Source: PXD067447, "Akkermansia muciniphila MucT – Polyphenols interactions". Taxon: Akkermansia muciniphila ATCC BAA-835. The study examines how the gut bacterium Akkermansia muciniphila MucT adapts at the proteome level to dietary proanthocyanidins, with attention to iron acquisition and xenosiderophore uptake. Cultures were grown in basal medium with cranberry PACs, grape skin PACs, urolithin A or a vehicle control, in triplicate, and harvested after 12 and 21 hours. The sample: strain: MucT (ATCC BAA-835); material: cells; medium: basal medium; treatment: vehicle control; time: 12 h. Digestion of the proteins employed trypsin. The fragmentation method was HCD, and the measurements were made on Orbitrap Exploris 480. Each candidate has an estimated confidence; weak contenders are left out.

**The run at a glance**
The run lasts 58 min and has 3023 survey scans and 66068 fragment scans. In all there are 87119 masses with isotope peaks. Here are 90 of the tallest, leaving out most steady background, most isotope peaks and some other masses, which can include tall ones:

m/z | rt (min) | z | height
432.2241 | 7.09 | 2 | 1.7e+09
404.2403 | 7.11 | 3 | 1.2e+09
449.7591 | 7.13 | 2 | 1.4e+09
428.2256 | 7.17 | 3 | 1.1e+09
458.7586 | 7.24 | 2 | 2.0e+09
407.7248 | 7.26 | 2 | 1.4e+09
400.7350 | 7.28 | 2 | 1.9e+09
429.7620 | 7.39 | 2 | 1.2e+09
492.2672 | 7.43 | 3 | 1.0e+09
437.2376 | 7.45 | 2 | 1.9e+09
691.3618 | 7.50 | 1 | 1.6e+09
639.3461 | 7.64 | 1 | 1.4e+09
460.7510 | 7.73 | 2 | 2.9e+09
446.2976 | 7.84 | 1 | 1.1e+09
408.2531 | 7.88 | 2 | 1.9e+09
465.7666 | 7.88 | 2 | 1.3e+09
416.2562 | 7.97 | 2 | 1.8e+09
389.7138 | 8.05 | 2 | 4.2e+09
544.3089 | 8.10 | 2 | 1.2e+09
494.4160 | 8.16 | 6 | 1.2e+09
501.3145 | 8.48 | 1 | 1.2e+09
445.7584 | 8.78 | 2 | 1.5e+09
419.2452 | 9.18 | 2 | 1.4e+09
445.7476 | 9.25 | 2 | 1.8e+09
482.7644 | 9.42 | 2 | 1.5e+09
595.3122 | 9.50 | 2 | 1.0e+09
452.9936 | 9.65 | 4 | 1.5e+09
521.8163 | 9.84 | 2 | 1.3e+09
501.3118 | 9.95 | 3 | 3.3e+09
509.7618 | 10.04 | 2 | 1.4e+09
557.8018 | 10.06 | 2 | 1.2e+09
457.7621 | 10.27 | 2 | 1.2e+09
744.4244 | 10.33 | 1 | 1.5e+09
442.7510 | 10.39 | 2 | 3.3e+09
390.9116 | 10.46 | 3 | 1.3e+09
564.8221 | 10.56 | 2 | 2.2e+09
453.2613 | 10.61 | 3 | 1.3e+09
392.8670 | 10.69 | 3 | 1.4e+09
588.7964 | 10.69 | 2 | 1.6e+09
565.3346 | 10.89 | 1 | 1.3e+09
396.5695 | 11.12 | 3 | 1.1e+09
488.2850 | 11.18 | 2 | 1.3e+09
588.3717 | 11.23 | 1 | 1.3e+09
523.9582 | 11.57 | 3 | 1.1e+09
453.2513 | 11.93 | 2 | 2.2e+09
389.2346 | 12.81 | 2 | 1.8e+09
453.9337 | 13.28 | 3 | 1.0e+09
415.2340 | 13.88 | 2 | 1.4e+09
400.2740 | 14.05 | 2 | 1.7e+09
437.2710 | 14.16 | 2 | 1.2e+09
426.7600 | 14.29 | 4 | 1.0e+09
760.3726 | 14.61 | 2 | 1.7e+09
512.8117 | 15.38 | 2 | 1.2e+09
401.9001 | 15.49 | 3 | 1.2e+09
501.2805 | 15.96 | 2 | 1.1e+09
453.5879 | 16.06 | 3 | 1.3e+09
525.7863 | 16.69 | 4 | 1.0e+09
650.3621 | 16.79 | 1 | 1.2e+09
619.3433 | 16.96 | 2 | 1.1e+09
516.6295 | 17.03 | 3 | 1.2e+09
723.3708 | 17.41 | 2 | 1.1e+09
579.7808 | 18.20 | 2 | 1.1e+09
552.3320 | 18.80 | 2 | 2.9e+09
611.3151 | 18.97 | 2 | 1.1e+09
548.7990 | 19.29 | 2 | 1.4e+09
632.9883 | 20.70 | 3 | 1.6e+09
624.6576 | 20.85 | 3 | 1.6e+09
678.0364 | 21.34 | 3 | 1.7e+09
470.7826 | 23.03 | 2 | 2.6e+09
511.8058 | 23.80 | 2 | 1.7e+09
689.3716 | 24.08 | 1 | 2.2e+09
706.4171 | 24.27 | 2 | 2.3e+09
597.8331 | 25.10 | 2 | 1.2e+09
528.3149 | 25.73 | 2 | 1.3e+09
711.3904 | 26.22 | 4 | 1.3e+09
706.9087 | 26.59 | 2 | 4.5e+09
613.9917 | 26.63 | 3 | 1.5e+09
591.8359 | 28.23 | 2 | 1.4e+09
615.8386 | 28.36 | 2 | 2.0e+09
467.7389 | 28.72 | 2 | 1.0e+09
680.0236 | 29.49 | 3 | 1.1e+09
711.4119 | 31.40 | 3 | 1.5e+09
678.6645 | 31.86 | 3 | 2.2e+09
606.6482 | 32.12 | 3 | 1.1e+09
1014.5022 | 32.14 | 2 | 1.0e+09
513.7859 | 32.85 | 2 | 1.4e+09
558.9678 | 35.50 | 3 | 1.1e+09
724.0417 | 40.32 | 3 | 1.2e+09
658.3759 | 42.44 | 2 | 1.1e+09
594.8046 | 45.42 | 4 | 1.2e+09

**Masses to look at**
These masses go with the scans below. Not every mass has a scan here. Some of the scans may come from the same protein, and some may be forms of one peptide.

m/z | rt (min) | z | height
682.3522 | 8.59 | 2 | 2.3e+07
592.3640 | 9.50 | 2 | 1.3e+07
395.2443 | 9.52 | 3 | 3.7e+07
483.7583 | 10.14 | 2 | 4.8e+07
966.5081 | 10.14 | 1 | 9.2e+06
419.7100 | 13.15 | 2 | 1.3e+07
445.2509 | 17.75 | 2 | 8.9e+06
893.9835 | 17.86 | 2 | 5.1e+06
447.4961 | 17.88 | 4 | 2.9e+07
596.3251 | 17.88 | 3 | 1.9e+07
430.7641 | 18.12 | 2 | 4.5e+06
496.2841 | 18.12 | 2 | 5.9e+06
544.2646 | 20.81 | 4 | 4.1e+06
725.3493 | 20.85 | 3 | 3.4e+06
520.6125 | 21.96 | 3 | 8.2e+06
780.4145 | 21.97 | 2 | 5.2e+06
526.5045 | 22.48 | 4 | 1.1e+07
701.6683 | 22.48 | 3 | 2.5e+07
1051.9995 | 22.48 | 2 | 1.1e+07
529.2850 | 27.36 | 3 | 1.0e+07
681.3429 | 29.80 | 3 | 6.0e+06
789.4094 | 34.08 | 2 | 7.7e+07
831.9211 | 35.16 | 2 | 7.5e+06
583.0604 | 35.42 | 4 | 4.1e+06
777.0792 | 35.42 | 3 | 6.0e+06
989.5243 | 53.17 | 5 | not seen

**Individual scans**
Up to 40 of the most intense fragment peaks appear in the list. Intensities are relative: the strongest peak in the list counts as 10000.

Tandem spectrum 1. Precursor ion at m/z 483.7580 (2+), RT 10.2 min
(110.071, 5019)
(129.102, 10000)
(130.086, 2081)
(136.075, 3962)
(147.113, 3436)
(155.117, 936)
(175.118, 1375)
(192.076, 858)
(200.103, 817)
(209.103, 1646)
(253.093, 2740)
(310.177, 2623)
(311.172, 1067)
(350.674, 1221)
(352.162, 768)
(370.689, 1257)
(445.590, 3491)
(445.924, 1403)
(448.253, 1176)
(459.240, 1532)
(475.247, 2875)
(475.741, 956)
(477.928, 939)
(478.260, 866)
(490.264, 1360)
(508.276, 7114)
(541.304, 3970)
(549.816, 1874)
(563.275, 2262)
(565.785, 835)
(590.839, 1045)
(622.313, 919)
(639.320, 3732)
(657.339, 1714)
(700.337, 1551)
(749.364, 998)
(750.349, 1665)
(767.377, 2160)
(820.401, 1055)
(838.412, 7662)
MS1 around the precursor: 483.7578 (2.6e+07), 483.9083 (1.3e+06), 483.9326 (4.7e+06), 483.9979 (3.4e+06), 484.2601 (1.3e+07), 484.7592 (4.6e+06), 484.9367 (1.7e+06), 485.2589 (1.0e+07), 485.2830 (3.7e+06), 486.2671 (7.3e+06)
Best hit: KAQMPTYK (99%)
From: Sulfatase (Amuc_1755, B2UML7)
Fragment assignments: 129.102 is y1-18, 838.412 is y7, 508.276 is y4, 136.075 is imm Y, 639.320 is y5, 147.113 is y1, 475.247 is precursor-17^2, 310.177 is y2, 767.377 is y6, 130.086 is y1-17, 657.339 is b6, 750.349 is y6-17, 459.240 is b4, 490.264 is y4-18, 311.172 is b3-17, 820.401 is b7, 749.364 is y6-18, 200.103 is internal AQ

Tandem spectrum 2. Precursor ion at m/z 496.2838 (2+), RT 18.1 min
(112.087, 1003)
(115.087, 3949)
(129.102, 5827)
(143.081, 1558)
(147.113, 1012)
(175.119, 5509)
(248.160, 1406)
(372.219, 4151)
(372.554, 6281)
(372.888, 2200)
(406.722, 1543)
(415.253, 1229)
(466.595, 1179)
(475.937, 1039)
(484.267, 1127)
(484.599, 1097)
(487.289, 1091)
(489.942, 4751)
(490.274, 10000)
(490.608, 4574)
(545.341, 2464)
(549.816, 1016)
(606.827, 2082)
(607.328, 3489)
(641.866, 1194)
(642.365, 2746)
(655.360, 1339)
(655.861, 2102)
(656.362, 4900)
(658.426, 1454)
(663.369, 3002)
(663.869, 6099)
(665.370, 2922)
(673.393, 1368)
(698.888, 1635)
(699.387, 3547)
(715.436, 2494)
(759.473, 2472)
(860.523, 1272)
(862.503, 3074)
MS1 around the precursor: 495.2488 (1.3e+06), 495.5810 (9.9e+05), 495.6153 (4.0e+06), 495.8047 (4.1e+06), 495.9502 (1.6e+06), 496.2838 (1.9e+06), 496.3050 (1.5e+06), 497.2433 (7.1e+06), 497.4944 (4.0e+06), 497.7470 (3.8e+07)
Best hit: MTTLLKER (90%)
From: Sulfatase (Amuc_1755, B2UML7)
Fragment assignments: 175.119 is y1, 759.473 is y6, 545.341 is y4, 658.426 is y5, 860.523 is y7, 112.087 is imm R-17

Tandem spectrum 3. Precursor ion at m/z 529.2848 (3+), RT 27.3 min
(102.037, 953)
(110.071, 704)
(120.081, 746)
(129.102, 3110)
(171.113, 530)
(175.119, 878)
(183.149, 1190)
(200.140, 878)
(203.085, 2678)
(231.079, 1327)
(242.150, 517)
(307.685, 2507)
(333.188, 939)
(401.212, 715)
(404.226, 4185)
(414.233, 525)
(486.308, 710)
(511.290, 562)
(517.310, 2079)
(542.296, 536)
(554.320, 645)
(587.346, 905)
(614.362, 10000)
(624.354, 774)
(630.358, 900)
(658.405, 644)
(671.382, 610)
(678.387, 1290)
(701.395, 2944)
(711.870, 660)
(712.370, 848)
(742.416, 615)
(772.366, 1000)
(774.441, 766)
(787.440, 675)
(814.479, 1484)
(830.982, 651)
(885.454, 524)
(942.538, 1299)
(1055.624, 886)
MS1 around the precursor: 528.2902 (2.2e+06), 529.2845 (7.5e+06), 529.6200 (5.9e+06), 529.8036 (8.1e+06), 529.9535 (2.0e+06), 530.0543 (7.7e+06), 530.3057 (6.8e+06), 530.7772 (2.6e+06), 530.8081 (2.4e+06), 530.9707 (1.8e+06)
Best hit: [Delta:H(2)C(2)]-CTDGKLQLSPIAGTR (85%); or none of these (15%)
From: Anthranilate synthase (Amuc_1531, B2ULG5)
Fragment assignments: 614.362 is y6, 404.226 is y4, 701.395 is y7, 203.085 is a2, 307.685 is y6^2, 517.310 is y5, 814.479 is y8, 231.079 is b2, 942.538 is y9, 678.387 is y13^2, 772.366 is b7, 102.037 is a1, 333.188 is y3, 1055.624 is y10, 175.119 is y1, 414.233 is internal DGKL, 885.454 is b8, 242.150 is internal LQ

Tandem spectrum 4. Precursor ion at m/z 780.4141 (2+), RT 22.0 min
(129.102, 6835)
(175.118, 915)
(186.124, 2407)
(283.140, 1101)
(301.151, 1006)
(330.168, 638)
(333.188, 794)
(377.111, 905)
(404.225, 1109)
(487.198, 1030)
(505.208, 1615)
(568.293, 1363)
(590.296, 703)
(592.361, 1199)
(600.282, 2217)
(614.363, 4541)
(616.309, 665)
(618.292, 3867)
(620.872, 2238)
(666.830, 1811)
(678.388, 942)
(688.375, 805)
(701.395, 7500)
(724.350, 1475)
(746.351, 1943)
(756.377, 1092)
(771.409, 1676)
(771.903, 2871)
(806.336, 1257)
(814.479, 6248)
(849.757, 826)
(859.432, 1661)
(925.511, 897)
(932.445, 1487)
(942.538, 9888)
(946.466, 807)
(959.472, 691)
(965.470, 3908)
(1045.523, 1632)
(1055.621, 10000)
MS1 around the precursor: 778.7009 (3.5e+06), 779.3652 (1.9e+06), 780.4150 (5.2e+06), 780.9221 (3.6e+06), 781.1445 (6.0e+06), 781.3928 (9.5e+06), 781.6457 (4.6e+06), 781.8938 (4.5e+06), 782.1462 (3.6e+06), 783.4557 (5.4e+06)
Against scan 3, this peptide measures about 26.02 Da lighter. Recurring here: scan 3's y3, y4, y6, y7, y8, y9, y10 and y13^2. Moved by the same mass: scan 3's b7 to 746.351, b8 to 859.432.
Best hit: CTDGKLQLSPIAGTR (99%)
From: Anthranilate synthase (Amuc_1531, B2ULG5)
Fragment assignments: 1055.621 is y10, 942.538 is y9, 701.395 is y7, 814.479 is y8, 614.363 is y6, 618.292 is b6, 771.903 is precursor-17^2, 186.124 is internal GK, 620.872 is y12^2, 600.282 is b6-18, 746.351 is b7, 771.409 is precursor-18^2, 859.432 is b8, 505.208 is b5, 592.361 is y11^2, 404.225 is y4, 487.198 is b5-18, 301.151 is internal DGK, 678.388 is y13^2, 175.118 is y1, 377.111 is b4, 925.511 is y9-17, 946.466 is b9, 333.188 is y3, 590.296 is a6

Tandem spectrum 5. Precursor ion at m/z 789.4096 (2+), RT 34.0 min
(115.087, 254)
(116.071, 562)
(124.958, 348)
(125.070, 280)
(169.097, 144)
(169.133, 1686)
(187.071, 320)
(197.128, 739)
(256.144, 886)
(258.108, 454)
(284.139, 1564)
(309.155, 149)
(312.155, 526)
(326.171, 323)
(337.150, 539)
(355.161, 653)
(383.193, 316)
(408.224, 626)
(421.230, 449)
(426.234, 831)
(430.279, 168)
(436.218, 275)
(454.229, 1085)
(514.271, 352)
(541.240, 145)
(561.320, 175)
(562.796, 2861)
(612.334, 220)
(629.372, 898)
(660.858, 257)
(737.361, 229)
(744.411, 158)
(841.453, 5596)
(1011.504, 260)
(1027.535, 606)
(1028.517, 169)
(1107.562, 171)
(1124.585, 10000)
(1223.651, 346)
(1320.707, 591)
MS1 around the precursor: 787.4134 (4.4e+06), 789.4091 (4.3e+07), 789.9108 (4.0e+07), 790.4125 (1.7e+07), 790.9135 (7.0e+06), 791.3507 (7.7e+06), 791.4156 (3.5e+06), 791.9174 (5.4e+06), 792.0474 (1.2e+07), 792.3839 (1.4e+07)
Best hit: EGAPVPWPDQAAARL (99%)
From: Sulfatase (Amuc_1755, B2UML7)
Fragment assignments: 1124.585 is y10, 841.453 is y8, 562.796 is y10^2, 169.133 is internal PV-28, 284.139 is internal PW, 454.229 is b5, 629.372 is y6, 256.144 is internal PW-28, 426.234 is a5, 197.128 is internal PV, 355.161 is b4, 1027.535 is y9, 1320.707 is y12, 337.150 is b4-18, 258.108 is b3, 421.230 is y8^2, 514.271 is y9^2, 1223.651 is y11, 187.071 is b2, 436.218 is b5-18, 660.858 is y12^2, 737.361 is b7, 612.334 is y11^2, 1107.562 is y10-17, 430.279 is y4, 169.097 is internal AP

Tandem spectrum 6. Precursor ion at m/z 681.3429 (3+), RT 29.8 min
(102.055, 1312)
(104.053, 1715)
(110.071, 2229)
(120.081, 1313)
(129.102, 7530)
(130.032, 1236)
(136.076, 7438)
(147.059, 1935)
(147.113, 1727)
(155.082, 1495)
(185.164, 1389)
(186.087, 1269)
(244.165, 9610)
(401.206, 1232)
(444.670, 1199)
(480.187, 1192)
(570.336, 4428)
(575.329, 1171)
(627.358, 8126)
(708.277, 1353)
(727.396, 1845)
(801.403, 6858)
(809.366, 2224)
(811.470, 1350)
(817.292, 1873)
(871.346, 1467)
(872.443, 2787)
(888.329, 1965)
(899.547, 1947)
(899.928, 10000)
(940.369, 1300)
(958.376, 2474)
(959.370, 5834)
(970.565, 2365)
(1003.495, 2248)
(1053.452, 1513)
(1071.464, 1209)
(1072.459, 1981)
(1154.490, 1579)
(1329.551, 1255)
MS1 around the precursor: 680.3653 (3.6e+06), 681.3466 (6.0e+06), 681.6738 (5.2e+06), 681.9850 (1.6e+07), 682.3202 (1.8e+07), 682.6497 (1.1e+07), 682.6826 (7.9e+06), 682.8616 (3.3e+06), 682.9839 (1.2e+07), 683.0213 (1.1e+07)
Best hit: GRDDEEDAALAADLLKDPK (90%)
From: Anthranilate synthase (Amuc_1531, B2ULG5)
Fragment assignments: 899.928 is b17^2, 244.165 is y2, 129.102 is y1-18, 959.370 is b9, 970.565 is y9, 1072.459 is b10, 888.329 is b8, 817.292 is b7, 147.113 is y1, 102.055 is imm E, 1329.551 is b13, 444.670 is b8^2, 480.187 is b9^2

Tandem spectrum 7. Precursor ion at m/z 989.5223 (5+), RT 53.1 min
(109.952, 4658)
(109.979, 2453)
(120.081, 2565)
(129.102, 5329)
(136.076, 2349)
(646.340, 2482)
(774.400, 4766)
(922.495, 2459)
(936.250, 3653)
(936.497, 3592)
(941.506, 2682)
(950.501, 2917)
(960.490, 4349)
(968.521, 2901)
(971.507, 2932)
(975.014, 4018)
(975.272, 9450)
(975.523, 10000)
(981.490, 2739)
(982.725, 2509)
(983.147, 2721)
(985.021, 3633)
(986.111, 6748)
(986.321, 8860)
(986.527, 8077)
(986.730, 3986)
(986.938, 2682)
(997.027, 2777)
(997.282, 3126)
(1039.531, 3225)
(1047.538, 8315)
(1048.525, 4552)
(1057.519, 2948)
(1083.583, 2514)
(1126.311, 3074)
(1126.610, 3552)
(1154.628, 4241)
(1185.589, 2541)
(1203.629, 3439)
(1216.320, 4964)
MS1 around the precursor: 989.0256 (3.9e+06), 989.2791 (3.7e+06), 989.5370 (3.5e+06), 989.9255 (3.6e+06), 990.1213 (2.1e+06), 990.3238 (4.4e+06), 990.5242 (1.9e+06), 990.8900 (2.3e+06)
Best hit: none found

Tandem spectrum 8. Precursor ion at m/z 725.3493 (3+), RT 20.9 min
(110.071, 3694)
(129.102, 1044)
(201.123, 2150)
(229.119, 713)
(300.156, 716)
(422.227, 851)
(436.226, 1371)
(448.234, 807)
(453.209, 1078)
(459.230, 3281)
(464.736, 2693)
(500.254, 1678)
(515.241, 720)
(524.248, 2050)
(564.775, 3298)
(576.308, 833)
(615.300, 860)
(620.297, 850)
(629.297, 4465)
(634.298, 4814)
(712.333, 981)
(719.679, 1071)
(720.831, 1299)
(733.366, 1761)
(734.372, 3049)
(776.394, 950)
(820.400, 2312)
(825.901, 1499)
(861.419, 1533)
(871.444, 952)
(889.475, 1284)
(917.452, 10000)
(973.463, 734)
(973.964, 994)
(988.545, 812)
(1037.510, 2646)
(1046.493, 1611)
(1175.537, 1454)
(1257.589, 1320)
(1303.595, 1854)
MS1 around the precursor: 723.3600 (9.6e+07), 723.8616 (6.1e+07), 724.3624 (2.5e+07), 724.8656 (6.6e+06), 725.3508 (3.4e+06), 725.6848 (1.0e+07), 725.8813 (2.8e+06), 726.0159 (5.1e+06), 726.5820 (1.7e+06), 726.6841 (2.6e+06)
Best hit: DLSHAPLHGAEEPSVGEVC[Propionamide]R (70%); or none of these (30%)
From: Anthranilate synthase (Amuc_1531, B2ULG5), if the peptide is right
Fragment assignments: 917.452 is y8, 634.298 is y5, 629.297 is b12^2, 110.071 is imm H, 564.775 is b11^2, 459.230 is y8^2, 464.736 is b9^2, 820.400 is y7, 201.123 is a2, 524.248 is b5, 1303.595 is y12, 733.366 is y6, 500.254 is b10^2, 1046.493 is y9, 861.419 is y16^2, 825.901 is y15^2, 1175.537 is y10, 436.226 is b8^2, 1257.589 is b12, 720.831 is y13^2, 453.209 is b4, 719.679 is precursor-17^3, 973.964 is y18^2 iso1, 712.333 is b14-18^2, 871.444 is b8, 620.297 is b12-18^2, 448.234 is y3, 973.463 is y18^2, 515.241 is y9-17^2, 229.119 is b2

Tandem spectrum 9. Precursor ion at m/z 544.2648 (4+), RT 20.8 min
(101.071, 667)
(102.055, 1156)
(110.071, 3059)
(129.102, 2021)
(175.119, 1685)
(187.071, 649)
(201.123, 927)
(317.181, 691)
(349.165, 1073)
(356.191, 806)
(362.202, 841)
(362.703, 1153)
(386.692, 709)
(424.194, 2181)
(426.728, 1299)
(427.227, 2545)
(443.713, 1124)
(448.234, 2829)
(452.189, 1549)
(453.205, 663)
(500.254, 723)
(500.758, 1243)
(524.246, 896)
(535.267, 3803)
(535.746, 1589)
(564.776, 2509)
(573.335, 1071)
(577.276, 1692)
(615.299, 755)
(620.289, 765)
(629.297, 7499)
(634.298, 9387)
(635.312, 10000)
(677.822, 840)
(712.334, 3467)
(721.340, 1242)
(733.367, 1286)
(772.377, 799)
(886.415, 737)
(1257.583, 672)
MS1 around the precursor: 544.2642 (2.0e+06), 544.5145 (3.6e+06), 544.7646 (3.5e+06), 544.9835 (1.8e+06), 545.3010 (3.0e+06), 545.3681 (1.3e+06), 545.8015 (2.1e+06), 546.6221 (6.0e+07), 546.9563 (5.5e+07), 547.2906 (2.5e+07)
Best hit: DLSHAPLHGAEEPSVGEVC[Propionamide]R (90%)
From: Anthranilate synthase (Amuc_1531, B2ULG5)
Fragment assignments: 634.298 is y5, 629.297 is b12^2, 712.334 is b14-18^2, 110.071 is imm H, 448.234 is y3, 564.776 is b11^2, 577.276 is y4, 175.119 is y1, 733.367 is y6, 721.340 is b14^2, 102.055 is imm E, 349.165 is y2, 201.123 is a2, 524.246 is b5, 677.822 is b13^2, 500.254 is b10^2, 1257.583 is b12, 453.205 is b4, 187.071 is internal GE

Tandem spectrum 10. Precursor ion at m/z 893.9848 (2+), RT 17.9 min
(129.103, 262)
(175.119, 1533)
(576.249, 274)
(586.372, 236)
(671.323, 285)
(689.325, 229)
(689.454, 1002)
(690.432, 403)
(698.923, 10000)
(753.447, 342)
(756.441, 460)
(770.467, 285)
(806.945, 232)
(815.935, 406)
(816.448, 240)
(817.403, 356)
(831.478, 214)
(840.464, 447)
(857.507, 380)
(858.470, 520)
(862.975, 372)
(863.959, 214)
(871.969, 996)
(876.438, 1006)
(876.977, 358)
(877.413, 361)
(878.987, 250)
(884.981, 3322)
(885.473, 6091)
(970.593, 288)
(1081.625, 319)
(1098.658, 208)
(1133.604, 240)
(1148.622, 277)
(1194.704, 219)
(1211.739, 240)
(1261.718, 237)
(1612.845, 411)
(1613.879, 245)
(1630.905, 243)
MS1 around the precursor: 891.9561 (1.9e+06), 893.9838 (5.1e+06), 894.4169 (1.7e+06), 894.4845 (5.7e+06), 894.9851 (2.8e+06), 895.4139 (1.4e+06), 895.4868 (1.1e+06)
Best hit: C[Propionamide]TDGKLQLSPIAGTRR (85%); or none of these (15%)
From: Anthranilate synthase (Amuc_1531, B2ULG5)
Fragment assignments: 698.923 is y13^2, 885.473 is precursor-17^2, 884.981 is precursor-18^2, 175.119 is y1, 756.441 is y14^2, 840.464 is y8-17, 1612.845 is b15, 857.507 is y8, 817.403 is b7, 753.447 is y7-17, 1081.625 is y10-17, 970.593 is y9, 770.467 is y7, 671.323 is b6-18, 576.249 is b5, 1211.739 is y11, 806.945 is y15^2, 689.325 is b6, 1194.704 is y11-17, 1098.658 is y10

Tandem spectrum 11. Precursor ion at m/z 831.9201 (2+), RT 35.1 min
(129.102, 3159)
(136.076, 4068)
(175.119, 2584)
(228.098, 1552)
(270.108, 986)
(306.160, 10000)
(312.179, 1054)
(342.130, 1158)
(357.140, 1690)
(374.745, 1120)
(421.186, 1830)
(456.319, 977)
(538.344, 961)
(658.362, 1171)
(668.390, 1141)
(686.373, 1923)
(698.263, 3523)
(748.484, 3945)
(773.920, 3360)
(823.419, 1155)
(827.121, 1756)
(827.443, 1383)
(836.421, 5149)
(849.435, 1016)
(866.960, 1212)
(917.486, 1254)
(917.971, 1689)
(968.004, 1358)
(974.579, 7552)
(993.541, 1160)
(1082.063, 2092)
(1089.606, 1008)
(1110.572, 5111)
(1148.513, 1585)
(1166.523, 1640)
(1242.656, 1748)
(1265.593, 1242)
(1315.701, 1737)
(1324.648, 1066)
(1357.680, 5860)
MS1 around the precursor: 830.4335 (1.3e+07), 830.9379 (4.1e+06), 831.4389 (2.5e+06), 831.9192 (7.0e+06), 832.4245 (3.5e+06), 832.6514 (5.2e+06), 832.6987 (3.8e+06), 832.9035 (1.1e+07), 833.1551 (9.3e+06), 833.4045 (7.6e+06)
Best hit: SLMQRLELVGDDMR (60%); or none of these (40%)
From: Anthranilate synthase (Amuc_1531, B2ULG5), if the peptide is right
Fragment assignments: 306.160 is y2, 1357.680 is b12, 175.119 is y1, 421.186 is y3, 1242.656 is b11
Likely also present: KLDETVYDDSVLDYPGDSPEDPEPLLIHR, 4+, precursor 832.65. Ions: 312.179 is y2, 538.344 is y4, 686.373 is b6, 748.484 is y6, 849.435 is b7, 974.579 is y8, 1089.606 is y9, 1166.523 is b10, 1265.593 is b11, 1315.701 is y11

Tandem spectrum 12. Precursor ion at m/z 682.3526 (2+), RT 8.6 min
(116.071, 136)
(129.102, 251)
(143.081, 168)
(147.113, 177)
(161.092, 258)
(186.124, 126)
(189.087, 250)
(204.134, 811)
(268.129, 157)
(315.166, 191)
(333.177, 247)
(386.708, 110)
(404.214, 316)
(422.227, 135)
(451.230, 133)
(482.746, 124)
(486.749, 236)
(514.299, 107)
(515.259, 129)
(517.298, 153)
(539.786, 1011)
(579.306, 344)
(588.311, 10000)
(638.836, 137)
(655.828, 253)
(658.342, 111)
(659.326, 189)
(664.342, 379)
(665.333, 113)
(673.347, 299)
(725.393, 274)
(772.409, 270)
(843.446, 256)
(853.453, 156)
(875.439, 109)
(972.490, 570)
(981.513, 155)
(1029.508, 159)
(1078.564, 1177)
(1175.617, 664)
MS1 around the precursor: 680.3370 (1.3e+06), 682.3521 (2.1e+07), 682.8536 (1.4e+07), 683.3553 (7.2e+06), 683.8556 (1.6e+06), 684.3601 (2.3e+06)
Best hit: MTSRLSGAPASTGK (75%); or none of these (25%)
From: Autotransporter domain-containing protein (CXT95_11710, A0AAX0WLF0), if the peptide is right
Fragment assignments: 204.134 is y2, 972.490 is b10, 673.347 is precursor-18^2, 129.102 is y1-18, 486.749 is b10^2, 147.113 is y1, 451.230 is b9^2, 186.124 is y2-18

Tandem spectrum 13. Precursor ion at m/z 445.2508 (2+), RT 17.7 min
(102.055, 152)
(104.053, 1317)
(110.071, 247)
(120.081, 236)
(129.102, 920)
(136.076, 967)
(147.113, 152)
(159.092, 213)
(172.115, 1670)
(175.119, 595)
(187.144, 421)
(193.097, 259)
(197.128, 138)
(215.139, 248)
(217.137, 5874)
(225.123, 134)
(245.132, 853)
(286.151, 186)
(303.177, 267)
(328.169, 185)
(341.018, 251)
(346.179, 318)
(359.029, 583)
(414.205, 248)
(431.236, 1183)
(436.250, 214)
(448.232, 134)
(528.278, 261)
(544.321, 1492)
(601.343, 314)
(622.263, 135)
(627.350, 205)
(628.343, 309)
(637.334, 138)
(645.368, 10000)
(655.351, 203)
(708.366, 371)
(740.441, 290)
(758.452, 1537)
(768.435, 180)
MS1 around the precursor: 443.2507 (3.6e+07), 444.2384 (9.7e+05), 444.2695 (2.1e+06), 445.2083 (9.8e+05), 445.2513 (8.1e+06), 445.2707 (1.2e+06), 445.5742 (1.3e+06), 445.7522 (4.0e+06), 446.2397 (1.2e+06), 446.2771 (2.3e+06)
Best hit: MITLQQR (99%)
From: Anthranilate synthase (Amuc_1531, B2ULG5)
Fragment assignments: 645.368 is y5, 217.137 is a2, 758.452 is y6, 544.321 is y4, 104.053 is imm M, 431.236 is y3, 245.132 is b2, 175.119 is y1, 187.144 is internal IT-28, 346.179 is b3, 628.343 is y5-17, 740.441 is y6-18, 303.177 is y2, 215.139 is internal IT, 286.151 is y2-17, 328.169 is b3-18, 197.128 is internal IT-18
Likely also present: KGENVVAAEVYR, 3+, precursor 445.58. Ions: 528.278 is b5, 627.350 is b6, 637.334 is y5, 708.366 is y6

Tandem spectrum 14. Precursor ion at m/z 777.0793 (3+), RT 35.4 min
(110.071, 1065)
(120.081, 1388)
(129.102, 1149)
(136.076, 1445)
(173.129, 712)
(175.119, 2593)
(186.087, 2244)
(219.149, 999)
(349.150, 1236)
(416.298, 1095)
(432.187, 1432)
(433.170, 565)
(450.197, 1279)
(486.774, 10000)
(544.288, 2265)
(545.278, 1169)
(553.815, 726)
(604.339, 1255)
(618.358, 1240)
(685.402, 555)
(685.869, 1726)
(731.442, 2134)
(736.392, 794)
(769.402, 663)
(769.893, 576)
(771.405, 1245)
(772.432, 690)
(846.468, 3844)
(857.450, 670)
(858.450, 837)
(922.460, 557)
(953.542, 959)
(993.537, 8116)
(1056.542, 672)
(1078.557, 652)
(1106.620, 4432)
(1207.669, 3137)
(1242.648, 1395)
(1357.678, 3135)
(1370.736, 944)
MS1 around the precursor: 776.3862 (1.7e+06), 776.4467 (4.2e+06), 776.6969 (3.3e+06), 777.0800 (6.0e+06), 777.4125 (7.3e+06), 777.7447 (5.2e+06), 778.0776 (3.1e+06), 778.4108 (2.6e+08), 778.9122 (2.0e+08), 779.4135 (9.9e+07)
Best hit: SLMQRLELVGDDMRQAPITR (90%)
From: Anthranilate synthase (Amuc_1531, B2ULG5)
Fragment assignments: 486.774 is y8^2, 1357.678 is b12, 175.119 is y1, 544.288 is y9^2, 1242.648 is b11, 771.405 is precursor-17^3, 858.450 is b7, 736.392 is y13^2, 173.129 is a2, 1056.542 is y18-17^2, 857.450 is y15^2, 922.460 is b16^2, 685.402 is y6

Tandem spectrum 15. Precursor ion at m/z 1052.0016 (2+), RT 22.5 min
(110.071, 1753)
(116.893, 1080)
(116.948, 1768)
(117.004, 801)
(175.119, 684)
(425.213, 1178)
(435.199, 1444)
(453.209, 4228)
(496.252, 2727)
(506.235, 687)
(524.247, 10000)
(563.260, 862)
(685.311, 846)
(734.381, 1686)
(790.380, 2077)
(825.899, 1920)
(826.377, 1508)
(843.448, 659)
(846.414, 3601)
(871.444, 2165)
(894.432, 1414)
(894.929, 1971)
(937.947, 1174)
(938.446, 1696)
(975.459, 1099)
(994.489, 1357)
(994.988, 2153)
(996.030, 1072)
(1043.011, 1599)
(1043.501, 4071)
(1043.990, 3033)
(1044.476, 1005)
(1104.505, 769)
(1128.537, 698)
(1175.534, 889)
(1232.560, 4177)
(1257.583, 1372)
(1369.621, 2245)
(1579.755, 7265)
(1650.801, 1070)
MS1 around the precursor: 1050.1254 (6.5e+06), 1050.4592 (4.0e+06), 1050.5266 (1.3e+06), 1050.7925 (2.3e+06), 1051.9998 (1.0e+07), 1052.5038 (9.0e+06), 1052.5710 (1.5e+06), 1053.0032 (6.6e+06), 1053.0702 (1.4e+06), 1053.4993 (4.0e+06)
Against scan 9, this peptide measures about 71.04 Da lighter. The peaks in common include scan 9's b4, b5, b12 and y1. Moved by the same mass: that scan's y4 to 506.235, y5 to 563.260.
Best hit: DLSHAPLHGAEEPSVGEVCR (99%)
From: Anthranilate synthase (Amuc_1531, B2ULG5)
Fragment assignments: 524.247 is b5, 1579.755 is y15, 453.209 is b4, 1232.560 is y12, 846.414 is y8, 496.252 is a5, 1369.621 is y13, 871.444 is b8, 994.988 is y19^2 iso1, 790.380 is y15^2, 894.929 is y17^2 iso1, 825.899 is y16^2, 110.071 is imm H, 938.446 is y18^2 iso1, 734.381 is b7, 435.199 is b4-18, 894.432 is y17^2, 1257.583 is b12, 994.489 is y19^2, 425.213 is a4, 937.947 is y18^2, 975.459 is y9, 1650.801 is y16, 1175.534 is y11, 563.260 is y5, 685.311 is y13^2, 1104.505 is y10, 1128.537 is b11, 506.235 is y4, 175.119 is y1, 843.448 is a8

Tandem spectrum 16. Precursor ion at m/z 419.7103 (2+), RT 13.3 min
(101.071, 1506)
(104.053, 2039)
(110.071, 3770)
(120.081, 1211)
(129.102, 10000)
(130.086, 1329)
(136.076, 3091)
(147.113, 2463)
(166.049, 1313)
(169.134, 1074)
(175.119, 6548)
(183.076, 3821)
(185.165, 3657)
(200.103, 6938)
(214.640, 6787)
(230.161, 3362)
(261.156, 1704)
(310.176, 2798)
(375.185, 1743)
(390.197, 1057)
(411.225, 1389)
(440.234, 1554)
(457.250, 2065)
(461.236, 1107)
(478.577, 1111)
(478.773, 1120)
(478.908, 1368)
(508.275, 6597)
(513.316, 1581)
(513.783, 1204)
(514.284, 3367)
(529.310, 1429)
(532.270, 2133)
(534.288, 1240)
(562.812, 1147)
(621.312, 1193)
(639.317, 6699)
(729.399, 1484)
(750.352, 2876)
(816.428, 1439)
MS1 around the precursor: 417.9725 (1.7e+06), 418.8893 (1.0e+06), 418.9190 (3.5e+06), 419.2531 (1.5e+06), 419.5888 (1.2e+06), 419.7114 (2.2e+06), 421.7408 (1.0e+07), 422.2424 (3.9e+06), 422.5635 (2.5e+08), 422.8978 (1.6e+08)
Against scan 1, the neutral mass is about 128.10 Da lighter. Shared peaks include scan 1's y1, y2, y4 and y5.
Best hit: AQMPTYK (99%)
From: Sulfatase (Amuc_1755, B2UML7)
Fragment assignments: 129.102 is y1-18, 200.103 is b2, 639.317 is y5, 508.275 is y4, 183.076 is b2-17, 136.076 is imm Y, 750.352 is y6-17, 310.176 is y2, 147.113 is y1, 104.053 is imm M, 375.185 is y6-18^2, 101.071 is imm Q, 411.225 is y3, 130.086 is y1-17, 621.312 is y5-18
Likely also present: VIVKSPVAAEGGK, 3+, precursor 418.92. Ions: 261.156 is y3, 390.197 is y4, 461.236 is y5, 532.270 is y6

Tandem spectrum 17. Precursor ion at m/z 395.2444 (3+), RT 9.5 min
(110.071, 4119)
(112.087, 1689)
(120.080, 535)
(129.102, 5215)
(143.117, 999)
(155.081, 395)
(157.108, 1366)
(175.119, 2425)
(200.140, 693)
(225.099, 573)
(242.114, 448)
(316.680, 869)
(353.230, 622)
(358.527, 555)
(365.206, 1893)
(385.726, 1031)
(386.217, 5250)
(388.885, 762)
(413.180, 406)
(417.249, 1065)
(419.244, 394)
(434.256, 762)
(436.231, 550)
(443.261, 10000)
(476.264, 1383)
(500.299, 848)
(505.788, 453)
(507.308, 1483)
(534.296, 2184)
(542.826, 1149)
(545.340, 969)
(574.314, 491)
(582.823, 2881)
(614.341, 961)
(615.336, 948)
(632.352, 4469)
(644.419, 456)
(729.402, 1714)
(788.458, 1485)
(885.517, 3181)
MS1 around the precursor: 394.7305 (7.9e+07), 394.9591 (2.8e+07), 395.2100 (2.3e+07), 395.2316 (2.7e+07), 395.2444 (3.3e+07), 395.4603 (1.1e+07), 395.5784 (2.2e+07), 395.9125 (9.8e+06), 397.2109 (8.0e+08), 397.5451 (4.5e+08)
Best hit: VAKPGSVKLER (99%)
From: Anthranilate synthase (Amuc_1531, B2ULG5)
Fragment assignments: 443.261 is y8^2, 386.217 is y7-17^2, 885.517 is y8, 175.119 is y1, 112.087 is imm R-17, 788.458 is y7, 507.308 is y9^2, 157.108 is y1-18, 542.826 is y10^2, 417.249 is y3, 385.726 is y7-18^2, 143.117 is a2, 545.340 is y4, 434.256 is y8-18^2, 200.140 is internal AK, 242.114 is internal PGS, 155.081 is internal PG

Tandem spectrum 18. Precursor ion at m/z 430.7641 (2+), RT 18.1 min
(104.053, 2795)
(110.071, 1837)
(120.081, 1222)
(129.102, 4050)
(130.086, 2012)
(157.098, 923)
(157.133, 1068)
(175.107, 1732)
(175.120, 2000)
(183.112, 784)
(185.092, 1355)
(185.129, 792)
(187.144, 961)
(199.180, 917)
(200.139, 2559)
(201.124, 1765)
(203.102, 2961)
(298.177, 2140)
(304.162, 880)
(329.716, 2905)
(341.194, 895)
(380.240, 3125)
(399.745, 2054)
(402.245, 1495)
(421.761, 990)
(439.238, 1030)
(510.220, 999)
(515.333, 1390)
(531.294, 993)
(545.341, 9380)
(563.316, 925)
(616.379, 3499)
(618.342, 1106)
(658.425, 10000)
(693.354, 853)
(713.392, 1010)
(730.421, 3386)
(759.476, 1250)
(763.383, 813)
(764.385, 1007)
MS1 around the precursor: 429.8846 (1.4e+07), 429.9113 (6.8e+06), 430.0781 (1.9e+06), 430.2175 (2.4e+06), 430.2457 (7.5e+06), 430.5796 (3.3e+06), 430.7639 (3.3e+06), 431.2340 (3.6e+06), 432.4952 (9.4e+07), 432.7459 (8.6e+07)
Relative to scan 2, the neutral mass is about 131.04 Da lighter. The two peak together, so the shorter may have broken off the longer in the ion source. Recurring here: that scan's y1, y4, y5 and y6.
Best hit: TTLLKER (98%)
From: Sulfatase (Amuc_1755, B2UML7)
Fragment assignments: 658.425 is y5, 545.341 is y4, 380.240 is y6^2, 203.102 is b2, 329.716 is y5^2, 298.177 is b3-18, 175.120 is y1, 175.107 is a2, 185.092 is b2-18, 759.476 is y6, 421.761 is precursor-18^2, 304.162 is y2

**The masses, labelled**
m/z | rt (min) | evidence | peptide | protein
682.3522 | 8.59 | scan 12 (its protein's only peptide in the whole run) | MTSRLSGAPASTGK (uncertain) | Autotransporter domain-containing protein (A0AAX0WLF0), if the peptide is right (rests on one peptide)
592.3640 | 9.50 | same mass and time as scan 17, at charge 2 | VAKPGSVKLER | Anthranilate synthase (B2ULG5)
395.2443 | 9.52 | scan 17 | VAKPGSVKLER | Anthranilate synthase (B2ULG5)
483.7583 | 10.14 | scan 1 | KAQMPTYK | Sulfatase (B2UML7)
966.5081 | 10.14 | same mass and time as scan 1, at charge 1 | KAQMPTYK | Sulfatase (B2UML7)
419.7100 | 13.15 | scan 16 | AQMPTYK | Sulfatase (B2UML7)
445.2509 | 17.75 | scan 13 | MITLQQR | Anthranilate synthase (B2ULG5)
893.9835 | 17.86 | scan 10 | C[Propionamide]TDGKLQLSPIAGTRR | Anthranilate synthase (B2ULG5)
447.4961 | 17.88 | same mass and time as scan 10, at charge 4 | C[Propionamide]TDGKLQLSPIAGTRR | Anthranilate synthase (B2ULG5)
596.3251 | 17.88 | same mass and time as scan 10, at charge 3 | C[Propionamide]TDGKLQLSPIAGTRR | Anthranilate synthase (B2ULG5)
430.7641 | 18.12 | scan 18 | TTLLKER | Sulfatase (B2UML7)
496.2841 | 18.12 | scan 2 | MTTLLKER | Sulfatase (B2UML7)
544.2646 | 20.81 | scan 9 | DLSHAPLHGAEEPSVGEVC[Propionamide]R | Anthranilate synthase (B2ULG5)
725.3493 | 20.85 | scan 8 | DLSHAPLHGAEEPSVGEVC[Propionamide]R (uncertain) | Anthranilate synthase (B2ULG5), if the peptide is right
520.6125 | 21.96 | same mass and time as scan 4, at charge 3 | CTDGKLQLSPIAGTR | Anthranilate synthase (B2ULG5)
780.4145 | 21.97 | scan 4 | CTDGKLQLSPIAGTR | Anthranilate synthase (B2ULG5)
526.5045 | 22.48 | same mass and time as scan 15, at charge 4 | DLSHAPLHGAEEPSVGEVCR | Anthranilate synthase (B2ULG5)
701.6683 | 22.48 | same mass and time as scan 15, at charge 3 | DLSHAPLHGAEEPSVGEVCR | Anthranilate synthase (B2ULG5)
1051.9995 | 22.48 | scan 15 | DLSHAPLHGAEEPSVGEVCR | Anthranilate synthase (B2ULG5)
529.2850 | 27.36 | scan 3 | [Delta:H(2)C(2)]-CTDGKLQLSPIAGTR | Anthranilate synthase (B2ULG5)
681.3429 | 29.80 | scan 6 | GRDDEEDAALAADLLKDPK | Anthranilate synthase (B2ULG5)
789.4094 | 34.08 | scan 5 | EGAPVPWPDQAAARL | Sulfatase (B2UML7)
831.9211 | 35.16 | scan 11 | SLMQRLELVGDDMR (uncertain) | Anthranilate synthase (B2ULG5), if the peptide is right
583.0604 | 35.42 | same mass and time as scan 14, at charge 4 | SLMQRLELVGDDMRQAPITR | Anthranilate synthase (B2ULG5)
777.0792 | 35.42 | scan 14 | SLMQRLELVGDDMRQAPITR | Anthranilate synthase (B2ULG5)
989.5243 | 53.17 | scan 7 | no label | -

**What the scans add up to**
- Scans 1, 2, 5, 16 and 18: 5 peptides of Sulfatase (Amuc_1755, B2UML7). These scans cover residues 524-539 and 548-562 of its 562 residues.
- Scans 3, 4, 6, 9, 10, 13, 14, 15 and 17: 7 peptides of Anthranilate synthase (Amuc_1531, B2ULG5). These scans cover residues 1-7, 91-110, 167-186, 263-278, 280-298 and 317-327 of its 463 residues. Scans 8 and 11 may belong here too.